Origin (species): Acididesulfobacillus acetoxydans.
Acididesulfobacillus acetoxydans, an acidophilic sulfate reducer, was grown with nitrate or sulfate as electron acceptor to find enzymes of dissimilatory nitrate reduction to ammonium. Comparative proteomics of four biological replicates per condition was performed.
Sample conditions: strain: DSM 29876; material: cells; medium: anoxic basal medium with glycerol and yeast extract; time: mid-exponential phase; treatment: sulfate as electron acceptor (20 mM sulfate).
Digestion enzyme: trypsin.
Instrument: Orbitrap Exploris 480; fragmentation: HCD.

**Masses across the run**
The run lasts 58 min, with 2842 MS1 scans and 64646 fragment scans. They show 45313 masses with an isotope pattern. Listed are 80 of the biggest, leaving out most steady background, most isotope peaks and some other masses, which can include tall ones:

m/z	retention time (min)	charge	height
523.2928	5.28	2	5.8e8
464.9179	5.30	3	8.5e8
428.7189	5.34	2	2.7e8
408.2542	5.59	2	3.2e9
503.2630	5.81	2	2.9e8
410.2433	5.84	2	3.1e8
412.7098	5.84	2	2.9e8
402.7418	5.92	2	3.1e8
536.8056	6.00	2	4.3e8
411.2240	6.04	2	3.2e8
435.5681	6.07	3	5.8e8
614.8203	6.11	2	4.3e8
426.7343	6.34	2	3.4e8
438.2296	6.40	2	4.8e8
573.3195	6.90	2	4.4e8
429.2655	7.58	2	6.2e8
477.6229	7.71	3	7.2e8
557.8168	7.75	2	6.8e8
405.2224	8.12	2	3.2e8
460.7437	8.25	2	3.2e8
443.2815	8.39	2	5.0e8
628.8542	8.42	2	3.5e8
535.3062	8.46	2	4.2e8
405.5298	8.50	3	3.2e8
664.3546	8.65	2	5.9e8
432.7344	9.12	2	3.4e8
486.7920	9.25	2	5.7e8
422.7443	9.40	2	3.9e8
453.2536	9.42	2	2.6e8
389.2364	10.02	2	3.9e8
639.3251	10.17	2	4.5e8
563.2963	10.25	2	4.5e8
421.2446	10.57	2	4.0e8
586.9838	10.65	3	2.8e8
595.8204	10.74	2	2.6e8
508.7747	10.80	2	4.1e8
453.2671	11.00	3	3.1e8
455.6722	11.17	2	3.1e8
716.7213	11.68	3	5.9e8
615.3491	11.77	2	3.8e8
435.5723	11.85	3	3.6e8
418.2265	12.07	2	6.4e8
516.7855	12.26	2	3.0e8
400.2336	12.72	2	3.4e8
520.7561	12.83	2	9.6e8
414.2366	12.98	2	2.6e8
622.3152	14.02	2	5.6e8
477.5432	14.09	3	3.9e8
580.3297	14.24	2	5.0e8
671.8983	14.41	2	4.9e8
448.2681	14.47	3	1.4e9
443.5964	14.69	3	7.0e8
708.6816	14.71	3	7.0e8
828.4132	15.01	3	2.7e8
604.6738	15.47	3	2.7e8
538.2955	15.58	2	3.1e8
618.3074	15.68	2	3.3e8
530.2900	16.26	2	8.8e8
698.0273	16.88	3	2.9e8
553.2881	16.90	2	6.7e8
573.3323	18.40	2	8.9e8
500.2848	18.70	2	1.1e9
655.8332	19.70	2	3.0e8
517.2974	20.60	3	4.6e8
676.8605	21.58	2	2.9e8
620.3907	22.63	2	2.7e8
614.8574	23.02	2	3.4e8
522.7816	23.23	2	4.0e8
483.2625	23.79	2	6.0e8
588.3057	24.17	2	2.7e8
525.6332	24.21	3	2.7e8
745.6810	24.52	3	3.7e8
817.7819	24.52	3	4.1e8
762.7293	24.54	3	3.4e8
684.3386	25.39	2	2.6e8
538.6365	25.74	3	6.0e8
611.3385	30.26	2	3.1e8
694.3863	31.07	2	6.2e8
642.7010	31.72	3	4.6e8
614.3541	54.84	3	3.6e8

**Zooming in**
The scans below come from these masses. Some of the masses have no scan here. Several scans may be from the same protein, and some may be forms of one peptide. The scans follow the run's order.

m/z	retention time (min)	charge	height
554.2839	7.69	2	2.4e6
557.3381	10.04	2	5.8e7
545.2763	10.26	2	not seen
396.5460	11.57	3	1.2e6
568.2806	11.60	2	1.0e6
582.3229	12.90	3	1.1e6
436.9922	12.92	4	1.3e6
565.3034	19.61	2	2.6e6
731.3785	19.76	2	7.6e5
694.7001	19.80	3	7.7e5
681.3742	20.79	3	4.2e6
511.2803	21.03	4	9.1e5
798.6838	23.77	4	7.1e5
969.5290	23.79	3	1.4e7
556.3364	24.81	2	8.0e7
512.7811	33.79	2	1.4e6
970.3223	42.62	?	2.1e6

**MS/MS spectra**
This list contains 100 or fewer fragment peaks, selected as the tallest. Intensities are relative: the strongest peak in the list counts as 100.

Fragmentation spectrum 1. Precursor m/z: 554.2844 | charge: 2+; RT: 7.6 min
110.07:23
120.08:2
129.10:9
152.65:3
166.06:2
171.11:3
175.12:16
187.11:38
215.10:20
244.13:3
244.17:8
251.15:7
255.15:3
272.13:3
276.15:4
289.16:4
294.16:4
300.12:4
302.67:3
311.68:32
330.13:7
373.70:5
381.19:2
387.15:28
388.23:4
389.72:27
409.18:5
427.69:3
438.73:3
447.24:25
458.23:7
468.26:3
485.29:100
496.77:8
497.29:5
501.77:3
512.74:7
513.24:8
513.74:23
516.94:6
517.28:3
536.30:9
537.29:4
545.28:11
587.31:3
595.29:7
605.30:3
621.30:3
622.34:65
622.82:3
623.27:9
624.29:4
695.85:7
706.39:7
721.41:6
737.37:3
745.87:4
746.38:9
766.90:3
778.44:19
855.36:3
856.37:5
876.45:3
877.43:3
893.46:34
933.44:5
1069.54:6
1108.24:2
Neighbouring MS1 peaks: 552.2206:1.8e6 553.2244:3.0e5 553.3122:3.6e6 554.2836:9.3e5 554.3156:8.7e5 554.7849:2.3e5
Peptide call: DVDGVHPVNR (99%)
Source protein: Bifunctional protein FolD (folD, A0A8S0WGR9)
Fragment matches: 110.07 is H immonium, 175.12 is y1, 187.11 is a2, 215.10 is b2, 272.13 is y2-NH3, 289.16 is y2, 294.16 is int GVH, 311.68 is y5++, 330.13 is b3, 387.15 is b4, 388.23 is y3, 389.72 is y7++, 409.18 is int DGVH, 447.24 is y8++, 468.26 is y4-NH3, 485.29 is y4, 496.77 is y9++, 545.28 is parent-H2O++, 595.29 is a6, 622.34 is y5, 623.27 is b6, 721.41 is y6, 778.44 is y7, 893.46 is y8, 933.44 is b9

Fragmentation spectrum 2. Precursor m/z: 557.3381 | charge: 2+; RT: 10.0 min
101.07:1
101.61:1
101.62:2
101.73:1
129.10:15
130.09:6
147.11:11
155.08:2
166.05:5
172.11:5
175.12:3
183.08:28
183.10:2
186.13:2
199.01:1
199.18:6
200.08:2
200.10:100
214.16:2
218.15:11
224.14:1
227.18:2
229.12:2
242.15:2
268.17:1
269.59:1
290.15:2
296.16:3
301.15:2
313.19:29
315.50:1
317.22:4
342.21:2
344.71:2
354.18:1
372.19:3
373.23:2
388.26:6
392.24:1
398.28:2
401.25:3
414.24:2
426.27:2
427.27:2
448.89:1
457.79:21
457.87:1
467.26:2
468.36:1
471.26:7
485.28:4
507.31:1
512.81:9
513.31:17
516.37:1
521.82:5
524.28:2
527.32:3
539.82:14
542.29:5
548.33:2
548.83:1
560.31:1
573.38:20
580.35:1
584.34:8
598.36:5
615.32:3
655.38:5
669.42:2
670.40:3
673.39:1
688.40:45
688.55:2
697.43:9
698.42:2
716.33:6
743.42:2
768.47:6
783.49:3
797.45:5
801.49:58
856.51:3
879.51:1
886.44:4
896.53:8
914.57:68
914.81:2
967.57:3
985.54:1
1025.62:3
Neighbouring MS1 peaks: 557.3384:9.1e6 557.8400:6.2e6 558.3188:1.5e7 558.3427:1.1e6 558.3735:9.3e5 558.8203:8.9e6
Peptide call: AQLLDGKAVAK (99%)
Source protein: Bifunctional protein FolD (folD, A0A8S0WGR9)
Fragment matches: 101.07 is Q immonium, 129.10 is y1-H2O, 130.09 is y1-NH3, 147.11 is y1, 172.11 is a2, 183.08 is b2-NH3, 186.13 is int GK, 199.18 is int LL-CO, 200.10 is b2, 214.16 is int QL-CO, 218.15 is y2, 227.18 is int LL, 229.12 is int LD, 242.15 is int QL, 296.16 is b3-NH3, 301.15 is int DGK, 313.19 is b3, 317.22 is y3, 342.21 is int LLD, 344.71 is y7++, 372.19 is int DGKA, 388.26 is y4, 392.24 is y8-H2O++, 398.28 is a4, 401.25 is y8++, 414.24 is int LDGK, 426.27 is b4, 457.79 is y9++, 512.81 is y10-H2O++, 513.31 is y10-NH3++, 521.82 is y10++, 524.28 is b5-NH3, 548.33 is parent-H2O++, 548.83 is parent-NH3++, 573.38 is y6, 670.40 is y7-H2O, 688.40 is y7, 783.49 is y8-H2O, 797.45 is b8, 801.49 is y8, 879.51 is b9-NH3, 896.53 is b9, 914.57 is y9, 967.57 is b10, 1025.62 is y10-NH3

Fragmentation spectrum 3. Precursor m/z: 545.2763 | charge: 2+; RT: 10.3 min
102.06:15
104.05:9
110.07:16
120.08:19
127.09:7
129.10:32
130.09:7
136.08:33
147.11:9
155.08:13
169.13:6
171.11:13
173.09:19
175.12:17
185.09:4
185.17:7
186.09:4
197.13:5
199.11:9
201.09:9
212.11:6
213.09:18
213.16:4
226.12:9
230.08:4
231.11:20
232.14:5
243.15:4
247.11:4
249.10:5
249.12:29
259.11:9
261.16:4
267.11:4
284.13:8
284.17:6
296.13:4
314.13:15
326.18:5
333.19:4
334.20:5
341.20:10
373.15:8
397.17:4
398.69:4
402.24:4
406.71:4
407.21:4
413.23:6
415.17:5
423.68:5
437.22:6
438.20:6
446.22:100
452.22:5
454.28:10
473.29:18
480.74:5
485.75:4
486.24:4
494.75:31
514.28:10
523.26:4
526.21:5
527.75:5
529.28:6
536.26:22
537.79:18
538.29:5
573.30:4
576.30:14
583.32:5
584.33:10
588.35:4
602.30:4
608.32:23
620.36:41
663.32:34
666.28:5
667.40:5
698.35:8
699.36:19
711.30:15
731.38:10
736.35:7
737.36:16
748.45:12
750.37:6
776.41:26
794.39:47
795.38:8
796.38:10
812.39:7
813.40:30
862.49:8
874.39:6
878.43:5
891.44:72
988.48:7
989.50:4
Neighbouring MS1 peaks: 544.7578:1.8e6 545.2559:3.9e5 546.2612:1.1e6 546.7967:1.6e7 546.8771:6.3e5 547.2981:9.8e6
Peptide call: TPDLSYHTR (99%)
Source protein: Bifunctional protein FolD (folD, A0A8S0WGR9)
Fragment matches: 110.07 is H immonium, 136.08 is Y immonium, 171.11 is a2, 175.12 is y1, 199.11 is b2, 296.13 is b3-H2O, 314.13 is b3, 413.23 is y3, 437.22 is y7-H2O++, 446.22 is y7++, 485.75 is y8-H2O++, 494.75 is y8++, 576.30 is y4, 663.32 is y5, 776.41 is y6, 796.38 is b7-H2O, 891.44 is y7, 988.48 is y8
Probable co-eluting peptide: EFNDELGHK/2 at m/z 544.76, with 147.11 is y1, 284.17 is y2, 341.20 is y3, 454.28 is y4, 583.32 is y5, 698.35 is y6, 812.39 is y7

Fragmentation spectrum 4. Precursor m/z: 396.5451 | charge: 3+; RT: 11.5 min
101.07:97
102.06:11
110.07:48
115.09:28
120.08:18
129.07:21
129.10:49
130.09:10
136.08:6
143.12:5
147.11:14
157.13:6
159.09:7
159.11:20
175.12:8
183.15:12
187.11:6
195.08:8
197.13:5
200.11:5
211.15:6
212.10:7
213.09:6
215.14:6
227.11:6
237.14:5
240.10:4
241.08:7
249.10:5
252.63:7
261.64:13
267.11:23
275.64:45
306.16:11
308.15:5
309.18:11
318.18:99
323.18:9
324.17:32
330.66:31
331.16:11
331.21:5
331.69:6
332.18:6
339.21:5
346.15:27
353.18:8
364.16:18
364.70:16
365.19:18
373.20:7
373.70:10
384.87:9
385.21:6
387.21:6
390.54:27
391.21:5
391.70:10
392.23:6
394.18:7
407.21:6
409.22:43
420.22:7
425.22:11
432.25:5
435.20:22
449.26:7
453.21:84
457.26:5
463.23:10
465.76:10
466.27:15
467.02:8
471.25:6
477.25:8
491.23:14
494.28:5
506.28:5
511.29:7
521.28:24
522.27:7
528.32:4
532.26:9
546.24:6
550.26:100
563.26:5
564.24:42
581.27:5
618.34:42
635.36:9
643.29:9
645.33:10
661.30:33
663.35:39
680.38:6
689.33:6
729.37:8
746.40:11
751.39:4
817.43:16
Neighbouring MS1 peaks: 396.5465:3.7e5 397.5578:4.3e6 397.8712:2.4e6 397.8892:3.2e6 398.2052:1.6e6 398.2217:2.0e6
Peptide call: QEIAQWREK (99%)
Source protein: Bifunctional protein FolD (folD, A0A8S0WGR9)
Fragment matches: 101.07 is a1, 102.06 is E immonium, 129.10 is y1-H2O, 130.09 is y1-NH3, 147.11 is y1, 159.09 is W immonium, 240.10 is b2-H2O, 241.08 is b2-NH3, 353.18 is b3-H2O, 364.70 is y5-H2O++, 365.19 is y5-NH3++, 373.70 is y5++, 390.54 is parent-H2O+++, 409.22 is y6++, 465.76 is y7++, 471.25 is int QWR, 521.28 is y8-H2O++, 618.34 is y4, 729.37 is y5-NH3, 746.40 is y5, 817.43 is y6

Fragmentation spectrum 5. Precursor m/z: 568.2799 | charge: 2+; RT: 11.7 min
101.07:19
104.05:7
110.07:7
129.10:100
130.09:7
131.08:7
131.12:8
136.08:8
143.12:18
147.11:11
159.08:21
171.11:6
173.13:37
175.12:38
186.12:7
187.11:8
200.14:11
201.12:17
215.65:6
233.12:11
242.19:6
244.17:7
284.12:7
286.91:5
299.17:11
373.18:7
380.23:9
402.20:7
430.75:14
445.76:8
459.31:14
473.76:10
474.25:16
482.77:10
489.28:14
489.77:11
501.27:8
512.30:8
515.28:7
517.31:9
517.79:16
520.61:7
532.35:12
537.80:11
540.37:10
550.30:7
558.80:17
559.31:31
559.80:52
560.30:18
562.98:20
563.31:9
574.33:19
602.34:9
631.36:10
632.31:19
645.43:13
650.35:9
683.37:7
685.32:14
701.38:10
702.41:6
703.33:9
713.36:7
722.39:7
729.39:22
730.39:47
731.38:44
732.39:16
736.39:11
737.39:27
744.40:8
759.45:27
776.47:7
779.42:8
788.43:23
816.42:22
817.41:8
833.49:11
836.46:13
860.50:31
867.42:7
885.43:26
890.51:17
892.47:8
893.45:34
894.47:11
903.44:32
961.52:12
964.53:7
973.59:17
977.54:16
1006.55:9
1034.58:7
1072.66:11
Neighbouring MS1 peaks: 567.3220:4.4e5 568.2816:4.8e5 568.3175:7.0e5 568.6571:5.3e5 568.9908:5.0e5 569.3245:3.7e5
Peptide call: SLAKDSVDSVD (90%)
Source protein: Binding-protein-dependent transport system inner membrane component (DEACI_1258, A0A8S0Y2C2)
Fragment matches: 173.13 is a2, 201.12 is b2, 233.12 is y2, 244.17 is a3, 515.28 is b5, 683.37 is b7-H2O, 701.38 is b7, 816.42 is b8, 885.43 is b9-H2O, 903.44 is b9
Probable co-eluting peptide: KGDTVMVITGKDVGRK/3 at m/z 568.66, with 147.11 is y1, 186.12 is b2, 459.31 is y4, 501.27 is b5, 574.33 is y5, 632.31 is b6, 731.38 is b7, 759.45 is y7, 860.50 is y8, 973.59 is y9, 1072.66 is y10

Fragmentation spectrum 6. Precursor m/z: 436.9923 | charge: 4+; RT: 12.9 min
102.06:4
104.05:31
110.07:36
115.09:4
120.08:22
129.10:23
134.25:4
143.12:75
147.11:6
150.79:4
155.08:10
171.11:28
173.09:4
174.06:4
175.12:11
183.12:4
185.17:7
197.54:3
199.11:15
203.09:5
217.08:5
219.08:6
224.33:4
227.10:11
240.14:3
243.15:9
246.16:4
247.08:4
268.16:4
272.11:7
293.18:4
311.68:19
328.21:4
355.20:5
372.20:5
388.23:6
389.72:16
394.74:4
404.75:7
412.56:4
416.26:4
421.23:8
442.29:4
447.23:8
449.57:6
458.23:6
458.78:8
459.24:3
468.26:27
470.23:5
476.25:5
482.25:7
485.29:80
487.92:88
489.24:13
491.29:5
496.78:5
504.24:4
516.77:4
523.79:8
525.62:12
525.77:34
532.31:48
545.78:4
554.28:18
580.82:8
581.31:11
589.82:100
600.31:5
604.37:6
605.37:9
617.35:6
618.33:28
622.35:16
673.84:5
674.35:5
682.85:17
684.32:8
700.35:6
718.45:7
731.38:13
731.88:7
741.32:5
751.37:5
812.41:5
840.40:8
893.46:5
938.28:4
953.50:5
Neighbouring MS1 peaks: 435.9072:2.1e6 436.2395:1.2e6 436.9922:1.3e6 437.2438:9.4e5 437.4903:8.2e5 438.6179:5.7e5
Relative to scan 1, this peptide measures about 637.39 Da heavier. Shared peaks include that scan's y3, y4, y5, y5++, y7++, y8, y8++ and y9++.
Peptide call: AVLPEKDVDGVHPVNR (99%)
Source protein: Bifunctional protein FolD (folD, A0A8S0WGR9)
Fragment matches: 102.06 is E immonium, 110.07 is H immonium, 143.12 is a2, 171.11 is b2, 175.12 is y1, 199.11 is int PE-CO, 227.10 is int PE, 243.15 is y4++, 311.68 is y5++, 388.23 is y3, 389.72 is y7++, 412.56 is y11+++, 447.23 is y8++, 468.26 is y4-NH3, 470.23 is int PEKD, 485.29 is y4, 487.92 is y13+++, 496.78 is y9++, 525.62 is y14+++, 545.78 is y10-NH3++, 554.28 is y10++, 618.33 is y11++, 622.35 is y5, 673.84 is y12-H2O++, 674.35 is y12-NH3++, 682.85 is y12++, 684.32 is int PEKDVD, 731.38 is y13++, 893.46 is y8

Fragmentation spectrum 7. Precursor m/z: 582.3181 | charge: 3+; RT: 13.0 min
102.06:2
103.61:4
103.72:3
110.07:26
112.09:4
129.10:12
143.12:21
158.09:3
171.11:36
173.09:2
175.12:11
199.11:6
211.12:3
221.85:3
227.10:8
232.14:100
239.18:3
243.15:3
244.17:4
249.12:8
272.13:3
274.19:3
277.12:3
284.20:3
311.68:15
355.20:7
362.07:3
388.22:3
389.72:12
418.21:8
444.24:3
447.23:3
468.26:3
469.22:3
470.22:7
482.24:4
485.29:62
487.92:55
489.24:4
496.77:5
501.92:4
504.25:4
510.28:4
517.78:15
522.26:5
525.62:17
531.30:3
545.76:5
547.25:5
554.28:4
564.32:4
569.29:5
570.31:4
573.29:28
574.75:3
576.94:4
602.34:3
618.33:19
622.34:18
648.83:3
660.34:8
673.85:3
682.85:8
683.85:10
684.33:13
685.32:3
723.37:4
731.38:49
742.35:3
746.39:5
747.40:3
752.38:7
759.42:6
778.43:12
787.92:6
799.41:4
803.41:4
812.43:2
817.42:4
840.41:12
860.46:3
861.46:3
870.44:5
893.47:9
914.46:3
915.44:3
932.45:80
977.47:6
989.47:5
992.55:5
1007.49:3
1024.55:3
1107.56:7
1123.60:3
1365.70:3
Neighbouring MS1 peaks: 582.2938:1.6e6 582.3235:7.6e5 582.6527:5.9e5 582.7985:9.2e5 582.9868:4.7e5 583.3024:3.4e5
Same neutral mass as scan 6, in a different charge state and at about the same time. Shared peaks include that scan's y8++, y9++, y10++, y11++, y12++, y13++, y13+++ and y14+++.
Peptide call: AVLPEKDVDGVHPVNR (99%)
Source protein: Bifunctional protein FolD (folD, A0A8S0WGR9)
Fragment matches: 102.06 is E immonium, 110.07 is H immonium, 112.09 is R-NH3 immonium, 143.12 is a2, 158.09 is y1-NH3, 171.11 is b2, 175.12 is y1, 243.15 is y4++, 272.13 is y2-NH3, 284.20 is b3, 311.68 is y5++, 355.20 is int PEK, 388.22 is y3, 389.72 is y7++, 447.23 is y8++, 468.26 is y4-NH3, 470.22 is int PEKD, 485.29 is y4, 487.92 is y13+++, 496.77 is y9++, 504.25 is b10-NH3++, 525.62 is y14+++, 545.76 is y10-NH3++, 554.28 is y10++, 569.29 is int PEKDV, 618.33 is y11++, 622.34 is y5, 673.85 is y12-H2O++, 682.85 is y12++, 731.38 is y13++, 778.43 is y7, 787.92 is y14++, 893.47 is y8, 1007.49 is b10-NH3, 1024.55 is b10, 1107.56 is y10, 1123.60 is b11

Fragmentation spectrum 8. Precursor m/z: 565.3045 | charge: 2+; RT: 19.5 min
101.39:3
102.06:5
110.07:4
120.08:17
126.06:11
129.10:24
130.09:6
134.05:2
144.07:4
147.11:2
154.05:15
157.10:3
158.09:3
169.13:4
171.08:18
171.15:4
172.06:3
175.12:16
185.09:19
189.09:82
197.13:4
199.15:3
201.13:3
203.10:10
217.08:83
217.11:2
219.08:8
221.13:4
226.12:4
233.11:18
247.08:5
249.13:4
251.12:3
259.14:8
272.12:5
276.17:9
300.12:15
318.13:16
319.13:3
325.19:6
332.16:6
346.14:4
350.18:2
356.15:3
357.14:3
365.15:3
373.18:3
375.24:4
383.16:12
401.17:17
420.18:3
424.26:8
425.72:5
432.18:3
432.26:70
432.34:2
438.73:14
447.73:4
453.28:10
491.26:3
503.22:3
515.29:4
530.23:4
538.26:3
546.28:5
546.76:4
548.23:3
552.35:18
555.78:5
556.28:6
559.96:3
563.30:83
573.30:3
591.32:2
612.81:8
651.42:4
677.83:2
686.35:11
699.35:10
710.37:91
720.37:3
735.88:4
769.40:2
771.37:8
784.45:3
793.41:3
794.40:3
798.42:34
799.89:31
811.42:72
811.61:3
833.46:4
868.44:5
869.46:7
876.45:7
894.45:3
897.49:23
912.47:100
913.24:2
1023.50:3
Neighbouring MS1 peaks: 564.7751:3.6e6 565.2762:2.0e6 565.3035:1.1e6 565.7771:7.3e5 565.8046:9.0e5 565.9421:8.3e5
Peptide call: DMVKPGAVVVD (40%) or anything else (60%)
Source protein: Bifunctional protein FolD (folD, A0A8S0WGR9), if the peptide is right
Fragment matches: 134.05 is y1, 219.08 is a2, 233.11 is y2, 247.08 is b2, 346.14 is b3, 350.18 is b7++, 699.35 is b7, 784.45 is y8, 798.42 is b8, 897.49 is b9

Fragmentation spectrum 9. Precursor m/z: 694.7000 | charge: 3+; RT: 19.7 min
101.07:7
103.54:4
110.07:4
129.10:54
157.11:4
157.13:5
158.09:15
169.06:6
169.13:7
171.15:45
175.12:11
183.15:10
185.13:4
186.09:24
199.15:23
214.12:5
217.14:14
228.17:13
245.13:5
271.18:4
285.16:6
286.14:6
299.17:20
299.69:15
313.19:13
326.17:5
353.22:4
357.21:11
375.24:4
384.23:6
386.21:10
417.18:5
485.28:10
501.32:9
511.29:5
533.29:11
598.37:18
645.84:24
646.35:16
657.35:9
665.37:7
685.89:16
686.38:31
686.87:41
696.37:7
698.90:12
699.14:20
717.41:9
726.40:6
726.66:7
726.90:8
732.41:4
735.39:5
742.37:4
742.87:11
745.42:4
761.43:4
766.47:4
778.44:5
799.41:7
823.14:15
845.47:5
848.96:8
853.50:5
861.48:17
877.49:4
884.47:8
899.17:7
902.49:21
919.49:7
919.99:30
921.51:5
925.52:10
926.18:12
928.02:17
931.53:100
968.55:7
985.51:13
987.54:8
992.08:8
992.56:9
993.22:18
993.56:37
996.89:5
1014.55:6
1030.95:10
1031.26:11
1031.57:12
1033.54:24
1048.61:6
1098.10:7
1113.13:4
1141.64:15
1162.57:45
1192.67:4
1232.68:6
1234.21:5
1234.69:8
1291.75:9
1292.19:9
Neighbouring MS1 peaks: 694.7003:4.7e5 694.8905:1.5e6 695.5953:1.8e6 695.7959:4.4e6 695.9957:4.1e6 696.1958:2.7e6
Peptide call: unidentified

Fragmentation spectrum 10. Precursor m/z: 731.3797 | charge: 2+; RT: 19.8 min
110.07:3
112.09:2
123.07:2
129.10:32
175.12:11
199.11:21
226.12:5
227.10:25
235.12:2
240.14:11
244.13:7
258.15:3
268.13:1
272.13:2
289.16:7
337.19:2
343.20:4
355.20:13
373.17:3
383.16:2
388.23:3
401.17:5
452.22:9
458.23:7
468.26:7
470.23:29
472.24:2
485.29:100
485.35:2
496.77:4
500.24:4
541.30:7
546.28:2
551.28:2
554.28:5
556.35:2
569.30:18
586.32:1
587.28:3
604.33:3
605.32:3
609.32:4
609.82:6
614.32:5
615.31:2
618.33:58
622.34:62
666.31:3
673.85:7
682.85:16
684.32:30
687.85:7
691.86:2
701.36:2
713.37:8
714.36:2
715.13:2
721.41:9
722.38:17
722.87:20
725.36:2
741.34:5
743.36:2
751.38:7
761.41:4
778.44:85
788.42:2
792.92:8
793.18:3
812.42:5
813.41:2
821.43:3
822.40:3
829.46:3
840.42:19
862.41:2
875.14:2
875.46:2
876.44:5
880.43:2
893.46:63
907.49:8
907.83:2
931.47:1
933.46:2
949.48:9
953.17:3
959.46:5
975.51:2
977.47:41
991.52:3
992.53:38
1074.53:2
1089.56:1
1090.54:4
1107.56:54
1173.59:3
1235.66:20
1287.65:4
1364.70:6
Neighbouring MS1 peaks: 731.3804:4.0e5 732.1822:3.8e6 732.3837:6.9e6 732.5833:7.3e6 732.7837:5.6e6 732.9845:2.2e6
Compared with scan 7, this peptide measures about 283.19 Da lighter. The peaks in common include scan 7's y5, y7, y8, y9++, y10, y10++, y11++ and y12++. Shifted by that mass: that scan's b10 to 741.34 (b7 here), b11 to 840.42 (b8 here).
Peptide call: PEKDVDGVHPVNR (99%)
Source protein: Bifunctional protein FolD (folD, A0A8S0WGR9)
Fragment matches: 110.07 is H immonium, 112.09 is R-NH3 immonium, 175.12 is y1, 199.11 is a2, 227.10 is b2, 235.12 is int HP, 240.14 is int EK-H2O, 244.13 is int KD, 258.15 is int EK, 272.13 is y2-NH3, 289.16 is y2, 337.19 is b3-H2O, 343.20 is int KDV, 355.20 is b3, 373.17 is int EKD, 388.23 is y3, 452.22 is b4-H2O, 458.23 is int KDVD, 468.26 is y4-NH3, 470.23 is b4, 472.24 is int EKDV, 485.29 is y4, 496.77 is y9++, 541.30 is a5, 551.28 is b5-H2O, 554.28 is y10++, 569.30 is b5, 605.32 is y5-NH3, 609.32 is y11-H2O++, 609.82 is y11-NH3++, 618.33 is y11++, 622.34 is y5, 666.31 is b6-H2O, 673.85 is y12-H2O++, 682.85 is y12++, 684.32 is b6, 721.41 is y6, 722.38 is parent-H2O++, 722.87 is parent-NH3++, 741.34 is b7, 761.41 is y7-NH3, 778.44 is y7, 812.42 is a8, 822.40 is b8-H2O, 840.42 is b8, 875.46 is y8-H2O, 876.44 is y8-NH3, 893.46 is y8, 949.48 is a9, 959.46 is b9-H2O, 975.51 is y9-NH3, 977.47 is b9, 992.53 is y9, 1074.53 is b10, 1089.56 is y10-H2O, 1090.54 is y10-NH3, 1107.56 is y10, 1173.59 is b11, 1235.66 is y11, 1287.65 is b12, 1364.70 is y12

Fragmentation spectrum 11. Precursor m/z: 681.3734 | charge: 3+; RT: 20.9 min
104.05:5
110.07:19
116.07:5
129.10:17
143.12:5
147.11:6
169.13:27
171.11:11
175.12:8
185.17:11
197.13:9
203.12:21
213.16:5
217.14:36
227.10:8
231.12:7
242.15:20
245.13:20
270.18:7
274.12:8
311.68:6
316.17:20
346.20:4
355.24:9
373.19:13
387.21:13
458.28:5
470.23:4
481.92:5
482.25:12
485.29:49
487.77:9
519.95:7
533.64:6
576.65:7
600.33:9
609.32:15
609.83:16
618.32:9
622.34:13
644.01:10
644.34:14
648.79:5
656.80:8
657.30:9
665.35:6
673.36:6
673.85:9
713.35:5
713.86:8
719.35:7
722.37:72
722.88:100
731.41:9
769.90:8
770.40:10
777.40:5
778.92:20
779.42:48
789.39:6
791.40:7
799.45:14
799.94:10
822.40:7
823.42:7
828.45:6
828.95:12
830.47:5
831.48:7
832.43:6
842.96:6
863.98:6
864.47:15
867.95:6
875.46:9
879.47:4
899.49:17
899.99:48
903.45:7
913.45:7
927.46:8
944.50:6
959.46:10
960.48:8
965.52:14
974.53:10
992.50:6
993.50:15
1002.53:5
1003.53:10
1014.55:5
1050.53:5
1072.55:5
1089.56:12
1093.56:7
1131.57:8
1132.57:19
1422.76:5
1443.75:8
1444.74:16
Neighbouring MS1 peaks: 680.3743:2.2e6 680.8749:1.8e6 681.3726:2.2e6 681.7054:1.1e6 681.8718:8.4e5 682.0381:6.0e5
Relative to scan 6, this peptide measures about 297.16 Da heavier. Shared peaks include scan 6's y1, y4, y5 and y5++.
Peptide call: IMAAVLPEKDVD[Dehydrated]GVHPVNR (85%) or anything else (15%)
Source protein: Bifunctional protein FolD (folD, A0A8S0WGR9)
Fragment matches: 104.05 is M immonium, 110.07 is H immonium, 175.12 is y1, 217.14 is a2, 242.15 is int AAV, 245.13 is b2, 274.12 is int MAA, 311.68 is y5++, 316.17 is b3, 355.24 is int AAVL, 373.19 is int MAAV, 387.21 is b4, 470.23 is int PEKD, 485.29 is y4, 487.77 is y9++, 600.33 is y11-H2O++, 609.32 is y11++, 609.83 is y11++ M+1, 622.34 is y5, 665.35 is y12-NH3++, 673.85 is y12++, 713.86 is y13-NH3++, 722.37 is y13++, 722.88 is y13++ M+1, 769.90 is y14-H2O++, 770.40 is b15-H2O++, 778.92 is y14++, 779.42 is b15++, 828.45 is y15++, 828.95 is y15++ M+1, 863.98 is y16++, 875.46 is y8, 899.49 is y17++, 974.53 is y9, 1089.56 is y10, 1443.75 is y13

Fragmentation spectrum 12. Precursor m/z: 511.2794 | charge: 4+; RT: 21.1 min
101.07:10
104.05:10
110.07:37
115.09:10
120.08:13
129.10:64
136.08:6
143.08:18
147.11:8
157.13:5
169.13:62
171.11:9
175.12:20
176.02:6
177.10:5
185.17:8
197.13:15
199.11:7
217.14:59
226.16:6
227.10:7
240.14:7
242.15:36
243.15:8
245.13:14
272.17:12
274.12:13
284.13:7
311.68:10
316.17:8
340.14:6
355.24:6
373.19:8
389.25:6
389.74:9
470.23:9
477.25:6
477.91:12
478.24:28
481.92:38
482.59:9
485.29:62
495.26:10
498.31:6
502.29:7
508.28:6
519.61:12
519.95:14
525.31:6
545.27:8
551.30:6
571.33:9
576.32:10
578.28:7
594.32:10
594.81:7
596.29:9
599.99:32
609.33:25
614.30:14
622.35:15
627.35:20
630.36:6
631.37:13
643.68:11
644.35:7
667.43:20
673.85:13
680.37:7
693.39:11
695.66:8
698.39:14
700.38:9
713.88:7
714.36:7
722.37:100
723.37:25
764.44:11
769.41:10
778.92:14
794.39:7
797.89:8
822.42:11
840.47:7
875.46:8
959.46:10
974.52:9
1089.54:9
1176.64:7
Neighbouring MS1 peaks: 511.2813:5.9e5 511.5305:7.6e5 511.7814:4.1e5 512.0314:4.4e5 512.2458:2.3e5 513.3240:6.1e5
The same neutral mass as scan 11, in a different charge state and at about the same time. Shared peaks include that scan's y5++, y8, y9, y10, y11++, y12++, y13++ and y14++.
Peptide call: IMAAVLPEKDVD[Dehydrated]GVHPVNR (85%) or anything else (15%)
Source protein: Bifunctional protein FolD (folD, A0A8S0WGR9)
Fragment matches: 104.05 is M immonium, 110.07 is H immonium, 115.09 is int AA-CO, 143.08 is int AA, 169.13 is int PV-CO, 171.11 is int AV, 175.12 is y1, 197.13 is int PV, 199.11 is int PE-CO, 217.14 is a2, 227.10 is int PE, 242.15 is int AAV, 243.15 is y4++, 245.13 is b2, 274.12 is int MAA, 311.68 is y5++, 316.17 is b3, 373.19 is int MAAV, 470.23 is int PEKD, 481.92 is y13+++, 485.29 is y4, 519.61 is y14+++, 519.95 is b15+++, 545.27 is y10++, 576.32 is y16+++, 599.99 is y17+++, 609.33 is y11++, 622.35 is y5, 643.68 is y18+++, 673.85 is y12++, 713.88 is y13-NH3++, 722.37 is y13++, 778.92 is y14++, 875.46 is y8, 974.52 is y9, 1089.54 is y10

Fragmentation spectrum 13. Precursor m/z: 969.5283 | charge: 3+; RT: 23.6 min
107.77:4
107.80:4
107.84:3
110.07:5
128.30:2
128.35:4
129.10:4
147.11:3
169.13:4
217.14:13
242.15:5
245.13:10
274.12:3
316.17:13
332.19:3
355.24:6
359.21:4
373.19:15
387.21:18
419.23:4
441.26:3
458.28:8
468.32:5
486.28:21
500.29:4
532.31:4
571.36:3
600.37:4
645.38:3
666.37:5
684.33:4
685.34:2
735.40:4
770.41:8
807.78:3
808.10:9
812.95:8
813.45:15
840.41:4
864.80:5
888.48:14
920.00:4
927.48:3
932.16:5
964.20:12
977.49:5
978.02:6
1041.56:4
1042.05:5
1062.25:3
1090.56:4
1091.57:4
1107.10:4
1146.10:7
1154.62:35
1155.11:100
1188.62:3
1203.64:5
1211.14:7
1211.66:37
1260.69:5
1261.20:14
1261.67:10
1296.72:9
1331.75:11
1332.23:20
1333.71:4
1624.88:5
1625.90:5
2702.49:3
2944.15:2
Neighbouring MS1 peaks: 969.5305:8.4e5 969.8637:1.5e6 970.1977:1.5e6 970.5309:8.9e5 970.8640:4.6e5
Compared with scan 11, this peptide measures about 864.46 Da heavier. Shared peaks include that scan's b2, b3 and b4. Moved by the same mass, divided by the ion's charge: scan 11's y9++ to 920.00 (y17++ here), y11++ to 1041.56 (y19++ here), y13++ to 1154.62 (y21++ here), y14++ to 1211.14 (y22++ here), y15++ to 1260.69 (y23++ here).
Peptide call: IMAAVLPEKDVDGVHPVNRGYILSGQK (99%)
Source protein: Bifunctional protein FolD (folD, A0A8S0WGR9)
Fragment matches: 110.07 is H immonium, 129.10 is y1-H2O, 147.11 is y1, 217.14 is a2, 242.15 is int AAV, 245.13 is b2, 274.12 is int MAA, 316.17 is b3, 332.19 is y3, 355.24 is int AAVL, 359.21 is a4, 373.19 is int MAAV, 387.21 is b4, 419.23 is y4, 458.28 is a5, 486.28 is b5, 532.31 is y5, 666.37 is y12++, 684.33 is int PEKDVD, 812.95 is y15++, 813.45 is y15++ M+1, 920.00 is y17++, 1041.56 is y19++, 1042.05 is y19++ M+1, 1146.10 is y21-NH3++, 1154.62 is y21++, 1211.14 is y22++, 1260.69 is y23++, 1331.75 is y12, 1624.88 is y15

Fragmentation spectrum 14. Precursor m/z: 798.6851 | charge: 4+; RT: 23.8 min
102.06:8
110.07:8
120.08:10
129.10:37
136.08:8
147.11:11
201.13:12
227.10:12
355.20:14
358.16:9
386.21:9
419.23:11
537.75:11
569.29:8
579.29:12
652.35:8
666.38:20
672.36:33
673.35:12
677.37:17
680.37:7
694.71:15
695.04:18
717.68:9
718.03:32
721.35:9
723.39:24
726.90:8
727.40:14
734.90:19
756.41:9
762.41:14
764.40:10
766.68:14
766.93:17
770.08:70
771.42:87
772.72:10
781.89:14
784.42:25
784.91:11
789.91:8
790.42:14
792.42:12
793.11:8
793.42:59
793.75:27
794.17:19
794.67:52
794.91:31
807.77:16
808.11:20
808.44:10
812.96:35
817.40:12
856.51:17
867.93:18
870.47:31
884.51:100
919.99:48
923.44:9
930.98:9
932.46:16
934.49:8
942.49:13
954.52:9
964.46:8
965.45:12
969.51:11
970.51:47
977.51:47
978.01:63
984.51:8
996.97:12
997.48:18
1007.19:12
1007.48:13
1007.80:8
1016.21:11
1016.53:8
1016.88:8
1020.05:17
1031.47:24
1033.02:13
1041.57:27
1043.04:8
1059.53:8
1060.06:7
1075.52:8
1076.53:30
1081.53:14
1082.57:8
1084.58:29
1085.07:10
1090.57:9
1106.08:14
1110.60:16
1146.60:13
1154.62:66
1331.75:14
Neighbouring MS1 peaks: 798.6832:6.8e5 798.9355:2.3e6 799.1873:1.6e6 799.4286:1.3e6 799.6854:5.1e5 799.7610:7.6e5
Against scan 13, this peptide measures about 285.15 Da heavier. Recurring here: scan 13's y1, y4, y12, y12++, y15++, y17++, y19++ and y21++. Shifted by that mass: that scan's b4 to 672.36 (b6 here), b5 to 771.42 (b7 here).
Peptide call: ERIMAAVLPEKDVDGVHPVNRGYILSGQK (99%)
Source protein: Bifunctional protein FolD (folD, A0A8S0WGR9)
Fragment matches: 102.06 is a1, 110.07 is H immonium, 129.10 is y1-H2O, 136.08 is Y immonium, 147.11 is y1, 201.13 is int LS, 227.10 is int PE, 355.20 is int PEK, 386.21 is b7++, 419.23 is y4, 569.29 is int PEKDV, 666.38 is y12++, 672.36 is b6, 677.37 is b12++, 694.71 is y19+++, 726.90 is b13++, 727.40 is y27++++, 734.90 is y13++, 770.08 is y21+++, 771.42 is b7, 784.42 is b14++, 794.17 is parent-H2O++++, 807.77 is y22+++, 812.96 is y15++, 856.51 is a8, 870.47 is y16++, 884.51 is b8, 919.99 is y17++, 930.98 is b17++, 970.51 is b18-H2O++, 977.51 is y18++, 978.01 is y18++ M+1, 1020.05 is b19-H2O++, 1041.57 is y19++, 1106.08 is y20++, 1110.60 is b10, 1154.62 is y21++, 1331.75 is y12

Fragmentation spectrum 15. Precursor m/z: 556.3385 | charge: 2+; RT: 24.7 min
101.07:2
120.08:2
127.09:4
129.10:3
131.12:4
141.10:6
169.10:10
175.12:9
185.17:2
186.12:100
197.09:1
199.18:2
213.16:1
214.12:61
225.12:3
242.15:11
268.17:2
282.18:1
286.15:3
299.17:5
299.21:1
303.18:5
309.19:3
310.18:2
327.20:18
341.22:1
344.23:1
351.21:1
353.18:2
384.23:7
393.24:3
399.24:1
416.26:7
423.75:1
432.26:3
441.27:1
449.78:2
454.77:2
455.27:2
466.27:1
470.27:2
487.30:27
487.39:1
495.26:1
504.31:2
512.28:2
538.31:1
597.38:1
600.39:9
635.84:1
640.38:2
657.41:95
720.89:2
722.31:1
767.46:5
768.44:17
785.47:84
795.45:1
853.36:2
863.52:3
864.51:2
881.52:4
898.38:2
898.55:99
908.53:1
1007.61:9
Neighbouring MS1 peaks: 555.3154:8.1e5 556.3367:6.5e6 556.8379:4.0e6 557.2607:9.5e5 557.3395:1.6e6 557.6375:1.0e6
Peptide call: NVLQGIALQR (99%)
Source protein: Bifunctional protein FolD (folD, A0A8S0WGR9)
Fragment matches: 101.07 is Q immonium, 175.12 is y1, 185.17 is int VL-CO, 186.12 is a2, 197.09 is b2-NH3, 213.16 is int VL, 214.12 is b2, 242.15 is int LQ, 286.15 is y2-NH3, 299.17 is int LQG, 299.21 is a3, 303.18 is y2, 309.19 is b3-H2O, 310.18 is b3-NH3, 327.20 is b3, 341.22 is int VLQ, 393.24 is y7++, 399.24 is y3-NH3, 416.26 is y3, 441.27 is y8-NH3++, 449.78 is y8++, 455.27 is b4, 470.27 is y4-NH3, 487.30 is y4, 495.26 is b5-NH3, 512.28 is b5, 600.39 is y5, 640.38 is y6-NH3, 657.41 is y6, 768.44 is y7-NH3, 785.47 is y7, 881.52 is y8-NH3, 898.55 is y8

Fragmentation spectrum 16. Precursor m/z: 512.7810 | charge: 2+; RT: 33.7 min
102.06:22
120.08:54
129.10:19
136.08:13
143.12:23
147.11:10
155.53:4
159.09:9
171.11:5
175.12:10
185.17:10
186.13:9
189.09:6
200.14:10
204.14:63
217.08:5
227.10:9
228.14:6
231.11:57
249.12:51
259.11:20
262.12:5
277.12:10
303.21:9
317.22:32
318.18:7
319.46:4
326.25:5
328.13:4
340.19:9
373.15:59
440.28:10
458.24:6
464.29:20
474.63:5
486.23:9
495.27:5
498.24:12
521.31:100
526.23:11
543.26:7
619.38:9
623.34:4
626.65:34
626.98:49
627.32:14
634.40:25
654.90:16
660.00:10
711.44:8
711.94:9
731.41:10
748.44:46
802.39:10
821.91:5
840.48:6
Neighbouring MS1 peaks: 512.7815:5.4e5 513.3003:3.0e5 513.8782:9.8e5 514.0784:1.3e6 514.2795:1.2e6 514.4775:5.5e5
Peptide call: EFNLGFLGK (99%)
Source protein: Branched-chain amino acid transport system / permease component (DEACI_0433, A0A8S0WL35)
Fragment matches: 102.06 is a1, 120.08 is F immonium, 129.10 is y1-H2O, 143.12 is int LG-CO, 147.11 is y1, 171.11 is int LG, 186.13 is y2-H2O, 200.14 is int NL-CO, 204.14 is y2, 228.14 is int NL, 249.12 is a2, 259.11 is b2-H2O, 262.12 is int FN, 277.12 is b2, 317.22 is y3, 318.18 is int LGF, 373.15 is b3-H2O, 464.29 is y4, 486.23 is b4-H2O, 521.31 is y5, 543.26 is b5-H2O, 634.40 is y6, 731.41 is y7-NH3, 748.44 is y7

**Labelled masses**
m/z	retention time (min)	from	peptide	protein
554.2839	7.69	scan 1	DVDGVHPVNR	folD
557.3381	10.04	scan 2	AQLLDGKAVAK	folD
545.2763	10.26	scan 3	TPDLSYHTR	folD
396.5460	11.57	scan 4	QEIAQWREK	folD
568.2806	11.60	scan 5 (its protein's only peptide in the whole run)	SLAKDSVDSVD	Binding-protein-dependent transport system inner membrane component (A0A8S0Y2C2) (rests on one peptide)
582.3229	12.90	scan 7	AVLPEKDVDGVHPVNR	folD
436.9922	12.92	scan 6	AVLPEKDVDGVHPVNR	folD
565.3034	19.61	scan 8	DMVKPGAVVVD (only a guess)	folD, if the peptide is right
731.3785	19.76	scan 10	PEKDVDGVHPVNR	folD
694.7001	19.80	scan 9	unknown	-
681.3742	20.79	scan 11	IMAAVLPEKDVD[Dehydrated]GVHPVNR	folD
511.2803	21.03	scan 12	IMAAVLPEKDVD[Dehydrated]GVHPVNR	folD
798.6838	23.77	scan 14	ERIMAAVLPEKDVDGVHPVNRGYILSGQK	folD
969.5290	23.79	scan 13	IMAAVLPEKDVDGVHPVNRGYILSGQK	folD
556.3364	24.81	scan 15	NVLQGIALQR	folD
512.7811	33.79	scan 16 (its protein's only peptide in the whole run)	EFNLGFLGK	Branched-chain amino acid transport system / permease component (A0A8S0WL35) (rests on one peptide)
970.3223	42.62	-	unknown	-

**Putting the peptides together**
- Scans 1, 2, 3, 4, 6, 7, 10, 11, 12, 13, 14 and 15: 10 peptides of Bifunctional protein FolD (folD, A0A8S0WGR9). These scans cover residues 2-12, 20-28, 106-134, 191-199 and 271-280 of its 284 residues. Scan 8 may belong here too.